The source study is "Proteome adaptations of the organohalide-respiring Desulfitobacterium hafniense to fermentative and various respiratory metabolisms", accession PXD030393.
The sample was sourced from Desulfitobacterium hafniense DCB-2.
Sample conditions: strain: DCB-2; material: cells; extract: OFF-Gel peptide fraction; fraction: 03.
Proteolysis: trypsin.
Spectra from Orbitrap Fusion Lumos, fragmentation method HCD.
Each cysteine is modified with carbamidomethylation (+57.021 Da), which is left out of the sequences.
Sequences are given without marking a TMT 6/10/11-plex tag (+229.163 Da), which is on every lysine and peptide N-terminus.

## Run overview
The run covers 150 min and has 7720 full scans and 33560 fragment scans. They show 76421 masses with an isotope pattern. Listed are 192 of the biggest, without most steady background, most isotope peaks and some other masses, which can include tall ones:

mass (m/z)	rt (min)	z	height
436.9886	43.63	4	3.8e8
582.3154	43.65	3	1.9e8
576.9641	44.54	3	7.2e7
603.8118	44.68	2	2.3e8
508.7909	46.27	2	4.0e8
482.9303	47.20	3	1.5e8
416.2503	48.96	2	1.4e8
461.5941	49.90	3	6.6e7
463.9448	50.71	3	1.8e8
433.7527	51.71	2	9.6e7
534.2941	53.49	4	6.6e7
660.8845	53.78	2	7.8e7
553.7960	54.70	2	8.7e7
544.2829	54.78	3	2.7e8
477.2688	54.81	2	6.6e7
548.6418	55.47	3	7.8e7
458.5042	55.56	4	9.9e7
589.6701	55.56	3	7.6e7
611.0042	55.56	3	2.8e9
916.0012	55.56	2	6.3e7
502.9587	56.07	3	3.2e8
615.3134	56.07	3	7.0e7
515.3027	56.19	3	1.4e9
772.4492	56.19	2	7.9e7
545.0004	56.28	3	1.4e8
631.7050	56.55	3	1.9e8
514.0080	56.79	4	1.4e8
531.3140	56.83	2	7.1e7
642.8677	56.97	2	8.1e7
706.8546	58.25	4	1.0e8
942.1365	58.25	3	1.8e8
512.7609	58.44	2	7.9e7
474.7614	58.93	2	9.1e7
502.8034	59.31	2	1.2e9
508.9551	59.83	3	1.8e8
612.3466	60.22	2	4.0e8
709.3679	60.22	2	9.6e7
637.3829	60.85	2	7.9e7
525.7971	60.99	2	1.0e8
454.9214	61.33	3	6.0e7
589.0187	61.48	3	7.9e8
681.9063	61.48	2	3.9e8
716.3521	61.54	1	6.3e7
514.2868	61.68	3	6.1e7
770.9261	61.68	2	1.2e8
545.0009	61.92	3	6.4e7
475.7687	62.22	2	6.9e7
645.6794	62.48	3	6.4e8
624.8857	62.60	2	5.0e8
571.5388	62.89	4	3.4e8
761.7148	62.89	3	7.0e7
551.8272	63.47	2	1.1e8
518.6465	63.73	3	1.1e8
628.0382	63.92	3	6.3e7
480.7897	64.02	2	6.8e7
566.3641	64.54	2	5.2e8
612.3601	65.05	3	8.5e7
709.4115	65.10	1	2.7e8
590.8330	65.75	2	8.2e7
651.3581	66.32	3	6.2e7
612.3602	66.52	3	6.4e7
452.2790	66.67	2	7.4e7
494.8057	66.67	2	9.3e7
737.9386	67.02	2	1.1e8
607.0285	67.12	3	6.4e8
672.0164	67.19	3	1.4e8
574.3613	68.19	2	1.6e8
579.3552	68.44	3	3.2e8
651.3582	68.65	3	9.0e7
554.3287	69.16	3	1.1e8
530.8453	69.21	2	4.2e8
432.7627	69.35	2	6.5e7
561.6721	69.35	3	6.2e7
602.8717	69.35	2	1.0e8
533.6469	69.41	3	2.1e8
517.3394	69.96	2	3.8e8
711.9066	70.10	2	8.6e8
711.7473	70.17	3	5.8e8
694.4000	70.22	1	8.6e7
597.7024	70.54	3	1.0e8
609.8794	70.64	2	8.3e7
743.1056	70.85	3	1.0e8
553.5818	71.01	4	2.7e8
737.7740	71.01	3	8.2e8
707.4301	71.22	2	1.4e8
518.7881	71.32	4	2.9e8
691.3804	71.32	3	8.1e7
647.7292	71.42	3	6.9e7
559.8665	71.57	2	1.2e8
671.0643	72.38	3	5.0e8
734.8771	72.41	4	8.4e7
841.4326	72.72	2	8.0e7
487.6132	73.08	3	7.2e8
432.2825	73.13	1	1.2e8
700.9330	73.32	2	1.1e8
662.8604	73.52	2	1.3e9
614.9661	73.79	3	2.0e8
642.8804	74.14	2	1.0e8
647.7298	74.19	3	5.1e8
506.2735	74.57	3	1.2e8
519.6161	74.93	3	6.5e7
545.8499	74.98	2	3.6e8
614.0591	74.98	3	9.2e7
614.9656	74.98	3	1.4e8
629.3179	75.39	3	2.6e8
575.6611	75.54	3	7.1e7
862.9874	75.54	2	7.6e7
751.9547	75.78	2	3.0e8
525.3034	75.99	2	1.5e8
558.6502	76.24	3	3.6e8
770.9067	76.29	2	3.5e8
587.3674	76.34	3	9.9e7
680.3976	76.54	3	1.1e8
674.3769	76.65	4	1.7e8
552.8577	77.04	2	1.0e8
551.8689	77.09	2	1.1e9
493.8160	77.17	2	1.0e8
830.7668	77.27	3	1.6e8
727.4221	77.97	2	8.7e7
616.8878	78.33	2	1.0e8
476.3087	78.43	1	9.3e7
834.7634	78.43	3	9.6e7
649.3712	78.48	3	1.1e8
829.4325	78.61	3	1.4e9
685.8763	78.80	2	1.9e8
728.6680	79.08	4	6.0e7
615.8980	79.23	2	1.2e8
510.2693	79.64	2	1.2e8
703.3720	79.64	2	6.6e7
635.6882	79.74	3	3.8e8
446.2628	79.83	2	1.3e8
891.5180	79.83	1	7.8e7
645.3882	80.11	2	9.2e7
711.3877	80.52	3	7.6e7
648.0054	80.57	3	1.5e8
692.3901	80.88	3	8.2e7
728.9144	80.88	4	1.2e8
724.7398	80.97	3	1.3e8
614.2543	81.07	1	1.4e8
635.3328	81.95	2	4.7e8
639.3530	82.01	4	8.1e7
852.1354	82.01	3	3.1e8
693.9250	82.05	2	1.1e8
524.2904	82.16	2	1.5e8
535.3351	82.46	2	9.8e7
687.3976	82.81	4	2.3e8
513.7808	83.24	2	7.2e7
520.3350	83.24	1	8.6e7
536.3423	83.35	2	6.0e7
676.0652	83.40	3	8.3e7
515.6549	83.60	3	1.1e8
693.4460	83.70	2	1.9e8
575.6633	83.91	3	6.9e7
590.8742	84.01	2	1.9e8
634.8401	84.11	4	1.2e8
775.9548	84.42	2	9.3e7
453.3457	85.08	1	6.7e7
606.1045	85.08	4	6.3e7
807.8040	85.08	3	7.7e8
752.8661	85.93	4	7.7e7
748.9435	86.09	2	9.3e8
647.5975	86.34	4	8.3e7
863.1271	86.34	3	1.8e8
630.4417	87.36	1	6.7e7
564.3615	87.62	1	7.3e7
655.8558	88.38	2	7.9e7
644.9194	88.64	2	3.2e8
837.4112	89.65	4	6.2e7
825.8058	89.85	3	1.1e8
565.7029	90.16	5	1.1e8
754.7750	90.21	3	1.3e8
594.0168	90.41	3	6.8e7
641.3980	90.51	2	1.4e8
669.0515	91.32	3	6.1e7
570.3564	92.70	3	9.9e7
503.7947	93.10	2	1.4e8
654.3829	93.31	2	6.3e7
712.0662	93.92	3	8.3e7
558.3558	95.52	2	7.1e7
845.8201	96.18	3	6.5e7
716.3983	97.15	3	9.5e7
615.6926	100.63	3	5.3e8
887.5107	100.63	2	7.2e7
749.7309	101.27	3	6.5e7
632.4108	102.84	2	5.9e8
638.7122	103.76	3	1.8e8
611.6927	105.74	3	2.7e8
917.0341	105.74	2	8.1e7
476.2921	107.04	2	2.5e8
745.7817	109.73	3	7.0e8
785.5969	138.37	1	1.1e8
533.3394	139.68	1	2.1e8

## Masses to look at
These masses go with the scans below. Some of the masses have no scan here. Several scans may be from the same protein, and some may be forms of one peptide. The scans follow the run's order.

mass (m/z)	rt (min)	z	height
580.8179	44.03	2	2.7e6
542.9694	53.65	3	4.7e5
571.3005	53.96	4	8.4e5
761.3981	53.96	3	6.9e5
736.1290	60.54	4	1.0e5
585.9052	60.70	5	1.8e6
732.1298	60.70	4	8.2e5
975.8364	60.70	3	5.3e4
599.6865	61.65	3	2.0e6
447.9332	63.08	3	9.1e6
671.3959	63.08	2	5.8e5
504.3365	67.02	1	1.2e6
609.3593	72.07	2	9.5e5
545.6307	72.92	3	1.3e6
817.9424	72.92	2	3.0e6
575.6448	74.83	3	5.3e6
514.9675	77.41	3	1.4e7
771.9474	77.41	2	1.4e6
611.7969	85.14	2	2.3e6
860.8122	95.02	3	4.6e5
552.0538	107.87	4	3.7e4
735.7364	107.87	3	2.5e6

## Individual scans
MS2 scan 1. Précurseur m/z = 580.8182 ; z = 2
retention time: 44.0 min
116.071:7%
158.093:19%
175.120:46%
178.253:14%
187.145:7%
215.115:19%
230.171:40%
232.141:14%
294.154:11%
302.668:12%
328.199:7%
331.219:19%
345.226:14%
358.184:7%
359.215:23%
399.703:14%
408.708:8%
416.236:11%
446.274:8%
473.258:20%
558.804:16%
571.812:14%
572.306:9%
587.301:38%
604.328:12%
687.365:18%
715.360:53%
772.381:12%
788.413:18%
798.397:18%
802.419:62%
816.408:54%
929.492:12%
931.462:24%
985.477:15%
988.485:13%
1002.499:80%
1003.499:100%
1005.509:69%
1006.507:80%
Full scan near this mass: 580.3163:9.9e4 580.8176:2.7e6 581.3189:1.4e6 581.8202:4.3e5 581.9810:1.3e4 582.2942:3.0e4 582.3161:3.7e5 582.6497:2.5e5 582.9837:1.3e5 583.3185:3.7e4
Explained peaks: 158.09 y1-NH3 | 175.12 y1 | 215.12 y2-NH3 | 230.17 intact tag | 232.14 y2 | 328.20 y3-NH3 | 331.22 a1 | 345.23 y3 | 359.22 b1 | 416.24 b2 | 446.27 y4 | 473.26 b3 | 571.81 precursor-H2O++ | 572.31 precursor-NH3++ | 587.30 b4 | 687.37 a5 | 715.36 b5 | 788.41 a6 | 798.40 b6-H2O | 802.42 y8 | 816.41 b6 | 929.49 b7
Sequence: EGGNQTIGR
Assignment confidence: very high, 99%
From: NADH-quinone oxidoreductase subunit A (nuoA, Q24UB5)

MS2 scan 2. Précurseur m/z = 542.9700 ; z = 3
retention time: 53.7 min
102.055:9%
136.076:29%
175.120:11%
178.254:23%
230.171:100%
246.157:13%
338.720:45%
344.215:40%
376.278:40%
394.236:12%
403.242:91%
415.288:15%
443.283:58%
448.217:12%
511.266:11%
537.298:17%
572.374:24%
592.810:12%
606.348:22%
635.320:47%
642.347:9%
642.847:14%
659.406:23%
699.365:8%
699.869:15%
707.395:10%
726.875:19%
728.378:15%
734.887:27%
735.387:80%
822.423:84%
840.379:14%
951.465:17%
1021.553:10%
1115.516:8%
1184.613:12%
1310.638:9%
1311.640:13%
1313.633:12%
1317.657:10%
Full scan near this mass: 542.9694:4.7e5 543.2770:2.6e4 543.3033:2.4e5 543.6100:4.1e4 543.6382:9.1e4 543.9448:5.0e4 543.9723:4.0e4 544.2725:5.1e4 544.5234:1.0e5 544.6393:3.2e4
Explained peaks: 102.06 immonium E | 136.08 immonium Y | 230.17 intact tag | 338.72 y4++ | 344.22 b1 | 376.28 y1 | 394.24 y5-H2O++ | 403.24 y5++ | 415.29 a2 | 443.28 b2 | 537.30 precursor-NH3+++ | 572.37 y3-NH3 | 592.81 y8++ | 606.35 b3 | 642.35 y9++ | 659.41 y4-NH3 | 707.40 b4 | 822.42 b5 | 951.47 b6 | 1021.55 y7 | 1184.61 y8
Sequence: NVYTDESGRK
Assignment confidence: very high, 99%
From: Band 7 protein (Dhaf_3314, B8G2I2)

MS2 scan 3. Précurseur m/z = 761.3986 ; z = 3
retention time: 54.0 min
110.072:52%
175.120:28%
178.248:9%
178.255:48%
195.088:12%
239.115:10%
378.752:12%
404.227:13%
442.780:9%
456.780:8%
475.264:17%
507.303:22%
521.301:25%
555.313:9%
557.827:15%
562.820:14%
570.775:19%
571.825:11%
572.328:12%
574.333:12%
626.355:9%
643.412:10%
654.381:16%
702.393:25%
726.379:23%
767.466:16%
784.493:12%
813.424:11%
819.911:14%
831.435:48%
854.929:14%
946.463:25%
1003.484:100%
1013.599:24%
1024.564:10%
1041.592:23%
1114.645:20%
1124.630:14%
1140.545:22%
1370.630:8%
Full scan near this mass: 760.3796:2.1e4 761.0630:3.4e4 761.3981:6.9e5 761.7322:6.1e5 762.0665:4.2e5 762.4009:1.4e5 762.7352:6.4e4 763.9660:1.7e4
Explained peaks: 110.07 immonium H | 175.12 y1 | 195.09 HG internal | 239.12 TH internal | 404.23 y4 | 456.78 b6++ | 475.26 y5 | 521.30 b7++ | 555.31 b3-NH3 | 562.82 b8-H2O++ | 570.78 y12++ | 571.83 b8++ | 572.33 b8++ iso1 | 574.33 y6 | 654.38 b4-NH3 | 702.39 y8 | 726.38 b11++ | 767.47 b5-NH3 | 784.49 b5 | 813.42 y9-H2O | 831.44 y9 | 854.93 b14++ | 946.46 y10 | 1003.48 y11 | 1013.60 a7 | 1024.56 b7-NH3 | 1041.59 b7 | 1124.63 b8-H2O | 1140.55 y12 | 1370.63 y14
Sequence: REGVIQETHGDEGAVAGATR
Assignment confidence: very high, 99%
From: Hut operon positive regulatory protein (Dhaf_3396, B8FPI2)

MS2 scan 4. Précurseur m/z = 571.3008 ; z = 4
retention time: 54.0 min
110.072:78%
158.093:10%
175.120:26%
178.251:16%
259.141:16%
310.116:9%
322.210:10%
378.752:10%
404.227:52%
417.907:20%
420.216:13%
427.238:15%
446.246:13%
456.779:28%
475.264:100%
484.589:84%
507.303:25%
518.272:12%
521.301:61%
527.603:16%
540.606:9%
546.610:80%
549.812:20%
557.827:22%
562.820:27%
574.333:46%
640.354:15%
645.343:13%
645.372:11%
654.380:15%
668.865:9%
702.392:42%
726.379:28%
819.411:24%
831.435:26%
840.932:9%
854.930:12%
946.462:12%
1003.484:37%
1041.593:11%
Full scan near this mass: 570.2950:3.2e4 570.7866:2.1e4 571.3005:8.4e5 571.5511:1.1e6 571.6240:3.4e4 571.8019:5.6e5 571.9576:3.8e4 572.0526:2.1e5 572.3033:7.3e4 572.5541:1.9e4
The same neutral mass as scan 3, at another charge and at about the same time. Shared peaks include scan 3's y1, y4, y5, y6, y8, y9, y10 and y11.
Explained peaks: 110.07 immonium H | 158.09 y1-NH3 | 175.12 y1 | 259.14 y2-NH3 | 310.12 HGD internal | 404.23 y4 | 427.24 b9+++ | 446.25 b10+++ | 456.78 b6++ | 475.26 y5 | 484.59 b11+++ | 521.30 b7++ | 527.60 b12+++ | 546.61 b13+++ | 562.82 b8-H2O++ | 574.33 y6 | 640.35 b9++ | 645.37 y7 | 654.38 b4-NH3 | 668.87 b10++ | 702.39 y8 | 726.38 b11++ | 819.41 b13++ | 831.44 y9 | 854.93 b14++ | 946.46 y10 | 1003.48 y11 | 1041.59 b7
Sequence: REGVIQETHGDEGAVAGATR
Assignment confidence: very high, 99%
From: Hut operon positive regulatory protein (Dhaf_3396, B8FPI2)

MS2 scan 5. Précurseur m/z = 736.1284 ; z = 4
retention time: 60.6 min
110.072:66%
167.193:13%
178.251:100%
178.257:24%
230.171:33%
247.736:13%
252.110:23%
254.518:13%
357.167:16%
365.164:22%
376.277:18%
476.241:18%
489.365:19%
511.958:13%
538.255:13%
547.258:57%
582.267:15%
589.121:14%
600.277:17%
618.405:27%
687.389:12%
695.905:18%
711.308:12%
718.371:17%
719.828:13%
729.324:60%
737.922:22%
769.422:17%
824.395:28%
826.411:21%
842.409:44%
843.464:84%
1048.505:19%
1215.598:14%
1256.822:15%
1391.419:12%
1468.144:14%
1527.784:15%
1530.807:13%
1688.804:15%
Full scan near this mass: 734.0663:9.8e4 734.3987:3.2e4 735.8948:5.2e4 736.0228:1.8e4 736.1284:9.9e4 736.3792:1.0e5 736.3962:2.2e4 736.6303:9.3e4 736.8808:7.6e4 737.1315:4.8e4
Explained peaks: 110.07 immonium H | 230.17 intact tag | 252.11 HN internal | 365.16 b4++ | 376.28 y1 | 489.37 y2 | 538.26 b7-H2O++ | 547.26 b7++ | 582.27 b3-H2O | 600.28 b3 | 618.41 y3 | 687.39 y8-NH3++ | 695.91 y8++ | 711.31 b4-H2O | 729.32 b4 | 769.42 y9++ | 824.40 b5-H2O | 842.41 b5
Sequence: GCH(ox)ELHNVPDM(ox)GNEKDEIK
Assignment confidence: moderate, 70%
Next best: none of these [very low, 30%]
From: 4Fe-4S ferredoxin iron-sulfur binding domain protein (Dhaf_0259, B8G0Q8), if the peptide is right

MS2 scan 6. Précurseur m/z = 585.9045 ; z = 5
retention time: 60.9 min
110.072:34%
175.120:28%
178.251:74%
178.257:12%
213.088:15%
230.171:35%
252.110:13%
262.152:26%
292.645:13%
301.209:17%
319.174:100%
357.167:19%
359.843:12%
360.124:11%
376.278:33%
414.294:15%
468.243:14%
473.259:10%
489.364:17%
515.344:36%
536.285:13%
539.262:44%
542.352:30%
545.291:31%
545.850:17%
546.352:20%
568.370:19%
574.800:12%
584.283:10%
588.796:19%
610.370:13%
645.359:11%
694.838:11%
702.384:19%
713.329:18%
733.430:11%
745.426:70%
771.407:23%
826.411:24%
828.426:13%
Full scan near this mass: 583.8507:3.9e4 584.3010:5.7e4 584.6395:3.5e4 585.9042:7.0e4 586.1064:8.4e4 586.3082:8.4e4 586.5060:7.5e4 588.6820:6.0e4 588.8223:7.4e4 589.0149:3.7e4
Explained peaks: 110.07 immonium H | 230.17 intact tag | 292.65 b3++ | 357.17 b4++ | 359.84 b7+++ | 360.12 PDM(ox) internal | 376.28 y1 | 489.36 y2 | 539.26 b7++ | 545.85 y5++ | 546.35 y5++ iso1 | 584.28 b3 | 588.80 b8++ | 610.37 y6++ | 694.84 b10++ | 713.33 b4 | 733.43 y4 | 826.41 b5
Sequence: GCHELHNVPDM(ox)GNEKDEIK
Assignment confidence: very high, 99%
From: 4Fe-4S ferredoxin iron-sulfur binding domain protein (Dhaf_0259, B8G0Q8)

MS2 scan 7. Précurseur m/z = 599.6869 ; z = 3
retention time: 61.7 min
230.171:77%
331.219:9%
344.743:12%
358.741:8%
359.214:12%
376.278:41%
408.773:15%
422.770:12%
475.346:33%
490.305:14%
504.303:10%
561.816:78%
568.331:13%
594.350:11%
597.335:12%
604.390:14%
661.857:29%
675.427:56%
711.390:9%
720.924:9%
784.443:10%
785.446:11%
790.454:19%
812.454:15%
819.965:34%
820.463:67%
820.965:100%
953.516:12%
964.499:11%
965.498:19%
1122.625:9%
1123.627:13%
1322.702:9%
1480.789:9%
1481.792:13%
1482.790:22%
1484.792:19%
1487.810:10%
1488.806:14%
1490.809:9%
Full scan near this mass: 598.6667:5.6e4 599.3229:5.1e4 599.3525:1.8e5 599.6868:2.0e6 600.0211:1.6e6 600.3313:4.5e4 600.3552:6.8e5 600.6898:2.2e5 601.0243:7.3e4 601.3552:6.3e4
Explained peaks: 230.17 intact tag | 331.22 a1 | 358.74 b2++ | 359.21 b1 | 376.28 y1 | 422.77 b3++ | 475.35 y2 | 504.30 b4++ | 561.82 b5++ | 597.34 b6++ | 604.39 y3 | 661.86 b7++ | 675.43 y4 | 711.39 b8++ | 790.45 y5 | 953.52 y6 | 1122.63 b5 | 1322.70 b7
Sequence: EKQYDAEVK
Assignment confidence: very high, 99%
From: Band 7 protein (Dhaf_3314, B8G2I2)

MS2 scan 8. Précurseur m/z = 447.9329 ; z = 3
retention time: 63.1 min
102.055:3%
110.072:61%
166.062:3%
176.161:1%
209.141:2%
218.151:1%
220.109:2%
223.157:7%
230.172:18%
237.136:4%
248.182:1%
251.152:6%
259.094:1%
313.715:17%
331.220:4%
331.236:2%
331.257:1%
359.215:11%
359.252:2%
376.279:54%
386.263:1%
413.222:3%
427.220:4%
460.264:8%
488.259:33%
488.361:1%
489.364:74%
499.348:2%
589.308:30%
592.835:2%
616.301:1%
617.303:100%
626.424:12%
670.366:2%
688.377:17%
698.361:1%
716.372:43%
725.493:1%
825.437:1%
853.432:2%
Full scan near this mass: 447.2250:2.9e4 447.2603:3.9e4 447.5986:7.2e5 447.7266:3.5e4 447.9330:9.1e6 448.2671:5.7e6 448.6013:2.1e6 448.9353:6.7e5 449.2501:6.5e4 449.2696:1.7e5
Explained peaks: 102.06 immonium E | 110.07 immonium H | 209.14 VH-CO internal | 223.16 HL-CO internal | 230.17 intact tag | 237.14 VH internal | 251.15 HL internal | 259.09 EE internal | 313.72 y3++ | 331.22 a1 | 359.22 b1 | 359.25 y1-NH3 | 376.28 y1 | 427.22 b5++ | 460.26 a2 | 488.26 b2 | 489.36 y2 | 589.31 a3 | 617.30 b3 | 626.42 y3 | 688.38 a4 | 698.36 b4-H2O | 716.37 b4 | 725.49 y4 | 825.44 a5 | 853.43 b5
Sequence: EEEVHLK
Assignment confidence: very high, 99%
From: Hut operon positive regulatory protein (Dhaf_3396, B8FPI2)

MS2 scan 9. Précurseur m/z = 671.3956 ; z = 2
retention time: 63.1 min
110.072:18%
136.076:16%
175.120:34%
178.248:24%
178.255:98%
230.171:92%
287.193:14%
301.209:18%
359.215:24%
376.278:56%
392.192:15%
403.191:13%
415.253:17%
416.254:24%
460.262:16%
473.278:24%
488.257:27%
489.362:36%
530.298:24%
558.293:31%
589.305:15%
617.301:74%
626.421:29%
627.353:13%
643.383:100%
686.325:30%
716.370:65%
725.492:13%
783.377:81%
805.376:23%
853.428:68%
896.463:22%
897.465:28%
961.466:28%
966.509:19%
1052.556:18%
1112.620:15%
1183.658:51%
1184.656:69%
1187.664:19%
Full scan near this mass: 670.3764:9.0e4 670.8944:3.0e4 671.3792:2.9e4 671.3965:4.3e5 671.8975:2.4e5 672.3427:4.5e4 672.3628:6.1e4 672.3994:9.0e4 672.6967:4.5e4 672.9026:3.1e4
Same neutral mass as scan 8, at another charge and at about the same time. The peaks in common include scan 8's b2, b3, b4, b5, y1, y2, y3 and y4.
Explained peaks: 110.07 immonium H | 230.17 intact tag | 359.22 b1 | 376.28 y1 | 460.26 a2 | 488.26 b2 | 489.36 y2 | 589.31 a3 | 617.30 b3 | 626.42 y3 | 716.37 b4 | 725.49 y4 | 853.43 b5 | 966.51 b6
Sequence: EEEVHLK
Assignment confidence: very high, 99%
From: Hut operon positive regulatory protein (Dhaf_3396, B8FPI2)

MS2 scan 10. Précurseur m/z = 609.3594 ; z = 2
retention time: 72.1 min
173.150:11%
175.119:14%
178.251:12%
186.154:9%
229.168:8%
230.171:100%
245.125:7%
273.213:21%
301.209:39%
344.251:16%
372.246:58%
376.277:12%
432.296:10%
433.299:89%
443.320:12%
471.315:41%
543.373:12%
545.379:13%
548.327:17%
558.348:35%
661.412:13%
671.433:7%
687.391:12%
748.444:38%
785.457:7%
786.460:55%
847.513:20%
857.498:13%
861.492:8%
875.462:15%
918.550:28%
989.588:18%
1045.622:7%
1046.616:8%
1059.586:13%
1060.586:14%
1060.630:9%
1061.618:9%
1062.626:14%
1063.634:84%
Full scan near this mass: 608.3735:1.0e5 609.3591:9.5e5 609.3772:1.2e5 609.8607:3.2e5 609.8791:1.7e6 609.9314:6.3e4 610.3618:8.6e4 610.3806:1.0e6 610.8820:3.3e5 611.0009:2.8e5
Explained peaks: 175.12 y1 | 230.17 intact tag | 245.13 y2-NH3 | 558.35 b3 | 687.39 b4 | 857.50 b6 | 875.46 y8
Sequence: ISQELGVSR
Assignment confidence: high, 90%
From: Transcriptional regulator, GntR family (Dhaf_0297, B8G0U5)

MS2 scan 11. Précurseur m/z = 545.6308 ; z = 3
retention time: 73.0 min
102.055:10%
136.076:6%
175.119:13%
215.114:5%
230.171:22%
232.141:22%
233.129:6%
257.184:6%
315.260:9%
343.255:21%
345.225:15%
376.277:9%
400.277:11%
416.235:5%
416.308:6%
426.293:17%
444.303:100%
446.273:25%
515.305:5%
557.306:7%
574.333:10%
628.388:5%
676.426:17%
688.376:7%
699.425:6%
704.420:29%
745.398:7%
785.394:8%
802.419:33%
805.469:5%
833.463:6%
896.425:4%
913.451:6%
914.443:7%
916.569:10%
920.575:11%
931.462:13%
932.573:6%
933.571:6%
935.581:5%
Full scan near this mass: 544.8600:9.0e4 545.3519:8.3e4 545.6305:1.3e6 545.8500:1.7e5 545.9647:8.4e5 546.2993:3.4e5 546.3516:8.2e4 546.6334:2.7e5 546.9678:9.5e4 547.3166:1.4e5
Relative to scan 1, this peptide measures about 474.25 Da heavier. Shared peaks include scan 1's y1, y2, y3, y4 and y8. Moved by the same mass: scan 1's b1 to 833.46 (b5 here).
Explained peaks: 102.06 immonium E | 136.08 immonium Y | 175.12 y1 | 215.11 y2-NH3 | 230.17 intact tag | 232.14 y2 | 315.26 a1 | 343.26 b1 | 345.23 y3 | 416.31 a2 | 426.29 b2-H2O | 444.30 b2 | 446.27 y4 | 557.31 y5-NH3 | 574.33 y5 | 676.43 a4 | 688.38 y6 | 704.42 b4 | 745.40 y7 | 785.39 y8-NH3 | 802.42 y8 | 805.47 a5 | 833.46 b5 | 913.45 y9-H2O | 914.44 y9-NH3 | 931.46 y9
Sequence: LTPYEGGNQTIGR
Assignment confidence: very high, 99%
From: NADH-quinone oxidoreductase subunit A (nuoA, Q24UB5)

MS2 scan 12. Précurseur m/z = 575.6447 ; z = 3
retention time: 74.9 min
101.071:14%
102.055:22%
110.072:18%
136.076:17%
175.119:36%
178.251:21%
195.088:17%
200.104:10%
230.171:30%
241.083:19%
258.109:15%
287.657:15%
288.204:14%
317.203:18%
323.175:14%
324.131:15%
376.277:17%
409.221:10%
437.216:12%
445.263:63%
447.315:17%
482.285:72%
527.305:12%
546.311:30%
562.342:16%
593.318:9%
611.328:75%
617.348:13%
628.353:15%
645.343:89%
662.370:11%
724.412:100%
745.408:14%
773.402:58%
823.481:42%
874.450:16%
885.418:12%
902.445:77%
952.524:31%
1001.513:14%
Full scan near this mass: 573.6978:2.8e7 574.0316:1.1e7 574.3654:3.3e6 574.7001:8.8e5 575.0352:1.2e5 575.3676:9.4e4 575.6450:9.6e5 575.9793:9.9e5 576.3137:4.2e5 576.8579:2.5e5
Explained peaks: 101.07 immonium Q | 102.06 immonium E | 110.07 immonium H | 175.12 y1 | 195.09 GH internal | 200.10 AQ internal | 230.17 intact tag | 258.11 QE internal | 288.20 y2 | 317.20 b1 | 324.13 EGH internal | 437.22 LEGH internal | 445.26 b2 | 482.29 y4 | 546.31 a3 | 593.32 y5-H2O | 611.33 y5 | 617.35 a4 | 645.34 b4 | 724.41 y6 | 745.41 a5 | 773.40 b5 | 823.48 y7 | 874.45 a6 | 885.42 b6-NH3 | 902.45 b6 | 952.52 y8 | 1001.51 b7
Sequence: SQEAQEVLEGHLR
Assignment confidence: very high, 99%
From: Band 7 protein (Dhaf_3314, B8G2I2)

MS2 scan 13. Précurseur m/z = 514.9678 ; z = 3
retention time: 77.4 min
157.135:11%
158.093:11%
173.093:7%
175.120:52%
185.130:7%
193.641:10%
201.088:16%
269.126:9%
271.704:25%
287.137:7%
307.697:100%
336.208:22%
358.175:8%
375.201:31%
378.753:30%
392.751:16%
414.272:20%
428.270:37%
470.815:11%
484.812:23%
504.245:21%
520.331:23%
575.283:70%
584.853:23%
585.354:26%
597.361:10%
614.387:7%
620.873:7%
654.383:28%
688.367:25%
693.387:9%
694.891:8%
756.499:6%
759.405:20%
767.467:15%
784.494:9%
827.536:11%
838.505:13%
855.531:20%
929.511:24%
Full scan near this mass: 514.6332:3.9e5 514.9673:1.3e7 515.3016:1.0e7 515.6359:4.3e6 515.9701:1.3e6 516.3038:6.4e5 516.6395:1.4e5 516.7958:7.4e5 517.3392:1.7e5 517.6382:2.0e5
Explained peaks: 157.14 LA-CO internal | 158.09 y1-NH3 | 173.09 AE-CO internal | 175.12 y1 | 185.13 LA internal | 193.64 b1++ | 201.09 AE internal | 287.14 y2-NH3 | 307.70 b3++ | 336.21 b4++ | 358.18 y3-NH3 | 375.20 y3 | 392.75 b5++ | 428.27 b6++ | 484.81 b7++ | 504.25 y4 | 520.33 b8++ | 575.28 y5 | 584.85 b9++ | 585.35 b9++ iso1 | 597.36 b3-NH3 | 614.39 b3 | 654.38 b4-NH3 | 688.37 y6 | 756.50 a5 | 759.41 y7 | 767.47 b5-NH3 | 784.49 b5 | 827.54 a6 | 838.51 b6-NH3 | 855.53 b6 | 929.51 y9
Sequence: RLDGLAIAEAER
Assignment confidence: very high, 99%
From: Band 7 protein (Dhaf_3314, B8G2I2)

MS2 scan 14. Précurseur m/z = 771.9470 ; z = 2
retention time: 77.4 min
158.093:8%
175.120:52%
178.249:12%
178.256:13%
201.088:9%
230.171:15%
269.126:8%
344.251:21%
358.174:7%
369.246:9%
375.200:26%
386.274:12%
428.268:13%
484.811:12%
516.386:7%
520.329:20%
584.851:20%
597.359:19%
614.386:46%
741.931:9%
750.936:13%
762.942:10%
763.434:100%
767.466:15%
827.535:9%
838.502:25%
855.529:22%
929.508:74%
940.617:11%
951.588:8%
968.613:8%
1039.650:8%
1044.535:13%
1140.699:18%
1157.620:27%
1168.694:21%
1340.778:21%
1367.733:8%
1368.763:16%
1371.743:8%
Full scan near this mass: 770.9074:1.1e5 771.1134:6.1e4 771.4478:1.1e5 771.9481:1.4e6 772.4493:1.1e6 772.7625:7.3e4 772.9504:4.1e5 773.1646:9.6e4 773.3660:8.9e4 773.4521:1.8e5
Same neutral mass as scan 13, at another charge and at about the same time. Recurring here: scan 13's b6, b6++, b7++, b8++, b9++, y1, y3 and y9.
Explained peaks: 158.09 y1-NH3 | 175.12 y1 | 201.09 AE internal | 230.17 intact tag | 358.17 y3-NH3 | 375.20 y3 | 386.27 b1 | 428.27 b6++ | 484.81 b7++ | 520.33 b8++ | 584.85 b9++ | 597.36 b3-NH3 | 614.39 b3 | 762.94 precursor-H2O++ | 763.43 precursor-NH3++ | 767.47 b5-NH3 | 827.54 a6 | 838.50 b6-NH3 | 855.53 b6 | 929.51 y9 | 940.62 a7 | 951.59 b7-NH3 | 968.61 b7 | 1039.65 b8 | 1044.54 y10 | 1140.70 a9 | 1157.62 y11 | 1168.69 b9 | 1340.78 a11 | 1368.76 b11
Sequence: RLDGLAIAEAER
Assignment confidence: very high, 99%
From: Band 7 protein (Dhaf_3314, B8G2I2)

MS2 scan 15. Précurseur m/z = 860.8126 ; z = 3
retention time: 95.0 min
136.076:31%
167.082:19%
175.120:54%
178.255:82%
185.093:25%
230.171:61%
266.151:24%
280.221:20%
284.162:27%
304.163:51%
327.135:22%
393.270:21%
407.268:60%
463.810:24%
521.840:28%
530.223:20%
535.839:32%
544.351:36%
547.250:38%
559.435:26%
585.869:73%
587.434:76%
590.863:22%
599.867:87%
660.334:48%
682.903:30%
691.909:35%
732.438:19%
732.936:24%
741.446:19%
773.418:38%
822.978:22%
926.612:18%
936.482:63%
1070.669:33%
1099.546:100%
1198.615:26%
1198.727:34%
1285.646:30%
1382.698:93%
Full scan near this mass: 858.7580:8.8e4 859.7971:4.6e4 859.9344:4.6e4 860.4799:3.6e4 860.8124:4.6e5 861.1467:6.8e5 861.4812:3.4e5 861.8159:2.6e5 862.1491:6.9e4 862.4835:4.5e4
Explained peaks: 136.08 immonium Y | 167.08 PS-H2O internal | 175.12 y1 | 185.09 PS internal | 230.17 intact tag | 266.15 PSV-H2O internal | 284.16 PSV internal | 304.16 y2 | 327.14 YY internal | 407.27 b3++ | 463.81 b4++ | 530.22 y5-NH3 | 535.84 b6++ | 547.25 y5 | 559.44 a1 | 587.43 b1 | 590.86 b7-H2O++ | 599.87 b7++ | 660.33 y6 | 682.90 b9-H2O++ | 691.91 b9++ | 732.44 b10-H2O++ | 732.94 b10-NH3++ | 741.45 b10++ | 773.42 y7 | 822.98 b11++ | 926.61 b4 | 936.48 y8 | 1070.67 b6 | 1099.55 y9 | 1198.62 y10 | 1198.73 b7 | 1285.65 y11 | 1382.70 y12
Sequence: KPELGSQPSVYYLIGGEER
Assignment confidence: very high, 99%
From: 4Fe-4S ferredoxin iron-sulfur binding domain protein (Dhaf_0259, B8G0Q8)

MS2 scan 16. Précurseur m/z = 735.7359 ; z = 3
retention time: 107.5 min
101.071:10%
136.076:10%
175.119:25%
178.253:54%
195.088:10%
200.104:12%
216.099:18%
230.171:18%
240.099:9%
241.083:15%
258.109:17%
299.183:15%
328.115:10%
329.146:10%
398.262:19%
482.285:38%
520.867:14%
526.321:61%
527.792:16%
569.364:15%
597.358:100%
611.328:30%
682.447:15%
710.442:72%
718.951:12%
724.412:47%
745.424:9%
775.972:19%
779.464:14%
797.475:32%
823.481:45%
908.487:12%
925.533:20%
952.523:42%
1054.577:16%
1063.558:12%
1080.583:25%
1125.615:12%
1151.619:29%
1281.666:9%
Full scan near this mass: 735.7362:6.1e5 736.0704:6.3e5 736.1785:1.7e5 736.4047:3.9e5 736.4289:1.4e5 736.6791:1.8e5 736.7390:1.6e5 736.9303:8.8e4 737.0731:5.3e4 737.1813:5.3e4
Relative to scan 12, the neutral mass is about 480.27 Da heavier. The peaks in common include scan 12's y1, y4, y5, y6, y7 and y8. Shifted by that mass: that scan's b1 to 797.48 (b6 here), b2 to 925.53 (b7 here), b4 to 1125.62 (b9 here).
Explained peaks: 101.07 immonium Q | 175.12 y1 | 195.09 GH internal | 200.10 AQ internal | 216.10 SQ internal | 230.17 intact tag | 240.10 QE-H2O internal | 258.11 QE internal | 329.15 QEA internal | 398.26 b2 | 482.29 y4 | 526.32 b3 | 569.36 a4 | 597.36 b4 | 611.33 y5 | 682.45 a5 | 710.44 b5 | 724.41 y6 | 779.46 b6-H2O | 797.48 b6 | 823.48 y7 | 925.53 b7 | 952.52 y8 | 1054.58 b8 | 1063.56 y9-NH3 | 1080.58 y9 | 1125.62 b9 | 1151.62 y10
Sequence: PAQALSQEAQEVLEGHLR
Assignment confidence: very high, 99%
From: Band 7 protein (Dhaf_3314, B8G2I2)

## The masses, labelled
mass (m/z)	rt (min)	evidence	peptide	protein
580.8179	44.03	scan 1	EGGNQTIGR	nuoA
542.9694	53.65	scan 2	NVYTDESGRK	Band 7 protein (B8G2I2)
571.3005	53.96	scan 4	REGVIQETHGDEGAVAGATR	Hut operon positive regulatory protein (B8FPI2)
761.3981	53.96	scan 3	REGVIQETHGDEGAVAGATR	Hut operon positive regulatory protein (B8FPI2)
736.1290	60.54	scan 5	GCH(ox)ELHNVPDM(ox)GNEKDEIK (uncertain)	4Fe-4S ferredoxin iron-sulfur binding domain protein (B8G0Q8), if the peptide is right
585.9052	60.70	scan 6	GCHELHNVPDM(ox)GNEKDEIK	4Fe-4S ferredoxin iron-sulfur binding domain protein (B8G0Q8)
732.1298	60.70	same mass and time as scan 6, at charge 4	GCHELHNVPDM(ox)GNEKDEIK	4Fe-4S ferredoxin iron-sulfur binding domain protein (B8G0Q8)
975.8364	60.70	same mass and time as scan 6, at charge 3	GCHELHNVPDM(ox)GNEKDEIK	4Fe-4S ferredoxin iron-sulfur binding domain protein (B8G0Q8)
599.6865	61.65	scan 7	EKQYDAEVK	Band 7 protein (B8G2I2)
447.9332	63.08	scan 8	EEEVHLK	Hut operon positive regulatory protein (B8FPI2)
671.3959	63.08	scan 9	EEEVHLK	Hut operon positive regulatory protein (B8FPI2)
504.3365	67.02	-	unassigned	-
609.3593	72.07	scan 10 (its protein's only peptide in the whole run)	ISQELGVSR	Transcriptional regulator, GntR family (B8G0U5) (rests on one peptide)
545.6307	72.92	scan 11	LTPYEGGNQTIGR	nuoA
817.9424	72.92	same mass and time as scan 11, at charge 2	LTPYEGGNQTIGR	nuoA
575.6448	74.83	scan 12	SQEAQEVLEGHLR	Band 7 protein (B8G2I2)
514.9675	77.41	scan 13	RLDGLAIAEAER	Band 7 protein (B8G2I2)
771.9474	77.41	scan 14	RLDGLAIAEAER	Band 7 protein (B8G2I2)
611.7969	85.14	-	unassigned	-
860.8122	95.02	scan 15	KPELGSQPSVYYLIGGEER	4Fe-4S ferredoxin iron-sulfur binding domain protein (B8G0Q8)
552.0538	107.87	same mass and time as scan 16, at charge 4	PAQALSQEAQEVLEGHLR	Band 7 protein (B8G2I2)
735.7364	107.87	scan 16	PAQALSQEAQEVLEGHLR	Band 7 protein (B8G2I2)

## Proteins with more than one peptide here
- Scans 1 and 11: 2 peptides of NADH-quinone oxidoreductase subunit A (nuoA, Q24UB5). These scans cover residues 39-51 of its 118 residues.
- Scans 2, 7, 12, 13, 14 and 16: 5 peptides of Band 7 protein (Dhaf_3314, B8G2I2). These scans cover residues 46-55, 126-143, 310-318 and 362-373 of its 495 residues.
- Scans 3, 4, 8 and 9: 2 peptides of Hut operon positive regulatory protein (Dhaf_3396, B8FPI2). These scans cover residues 22-28 and 64-83 of its 142 residues.
- Scans 6 and 15: 2 peptides of 4Fe-4S ferredoxin iron-sulfur binding domain protein (Dhaf_0259, B8G0Q8). These scans cover residues 71-89 and 245-263 of its 264 residues. Scan 5 may belong here too.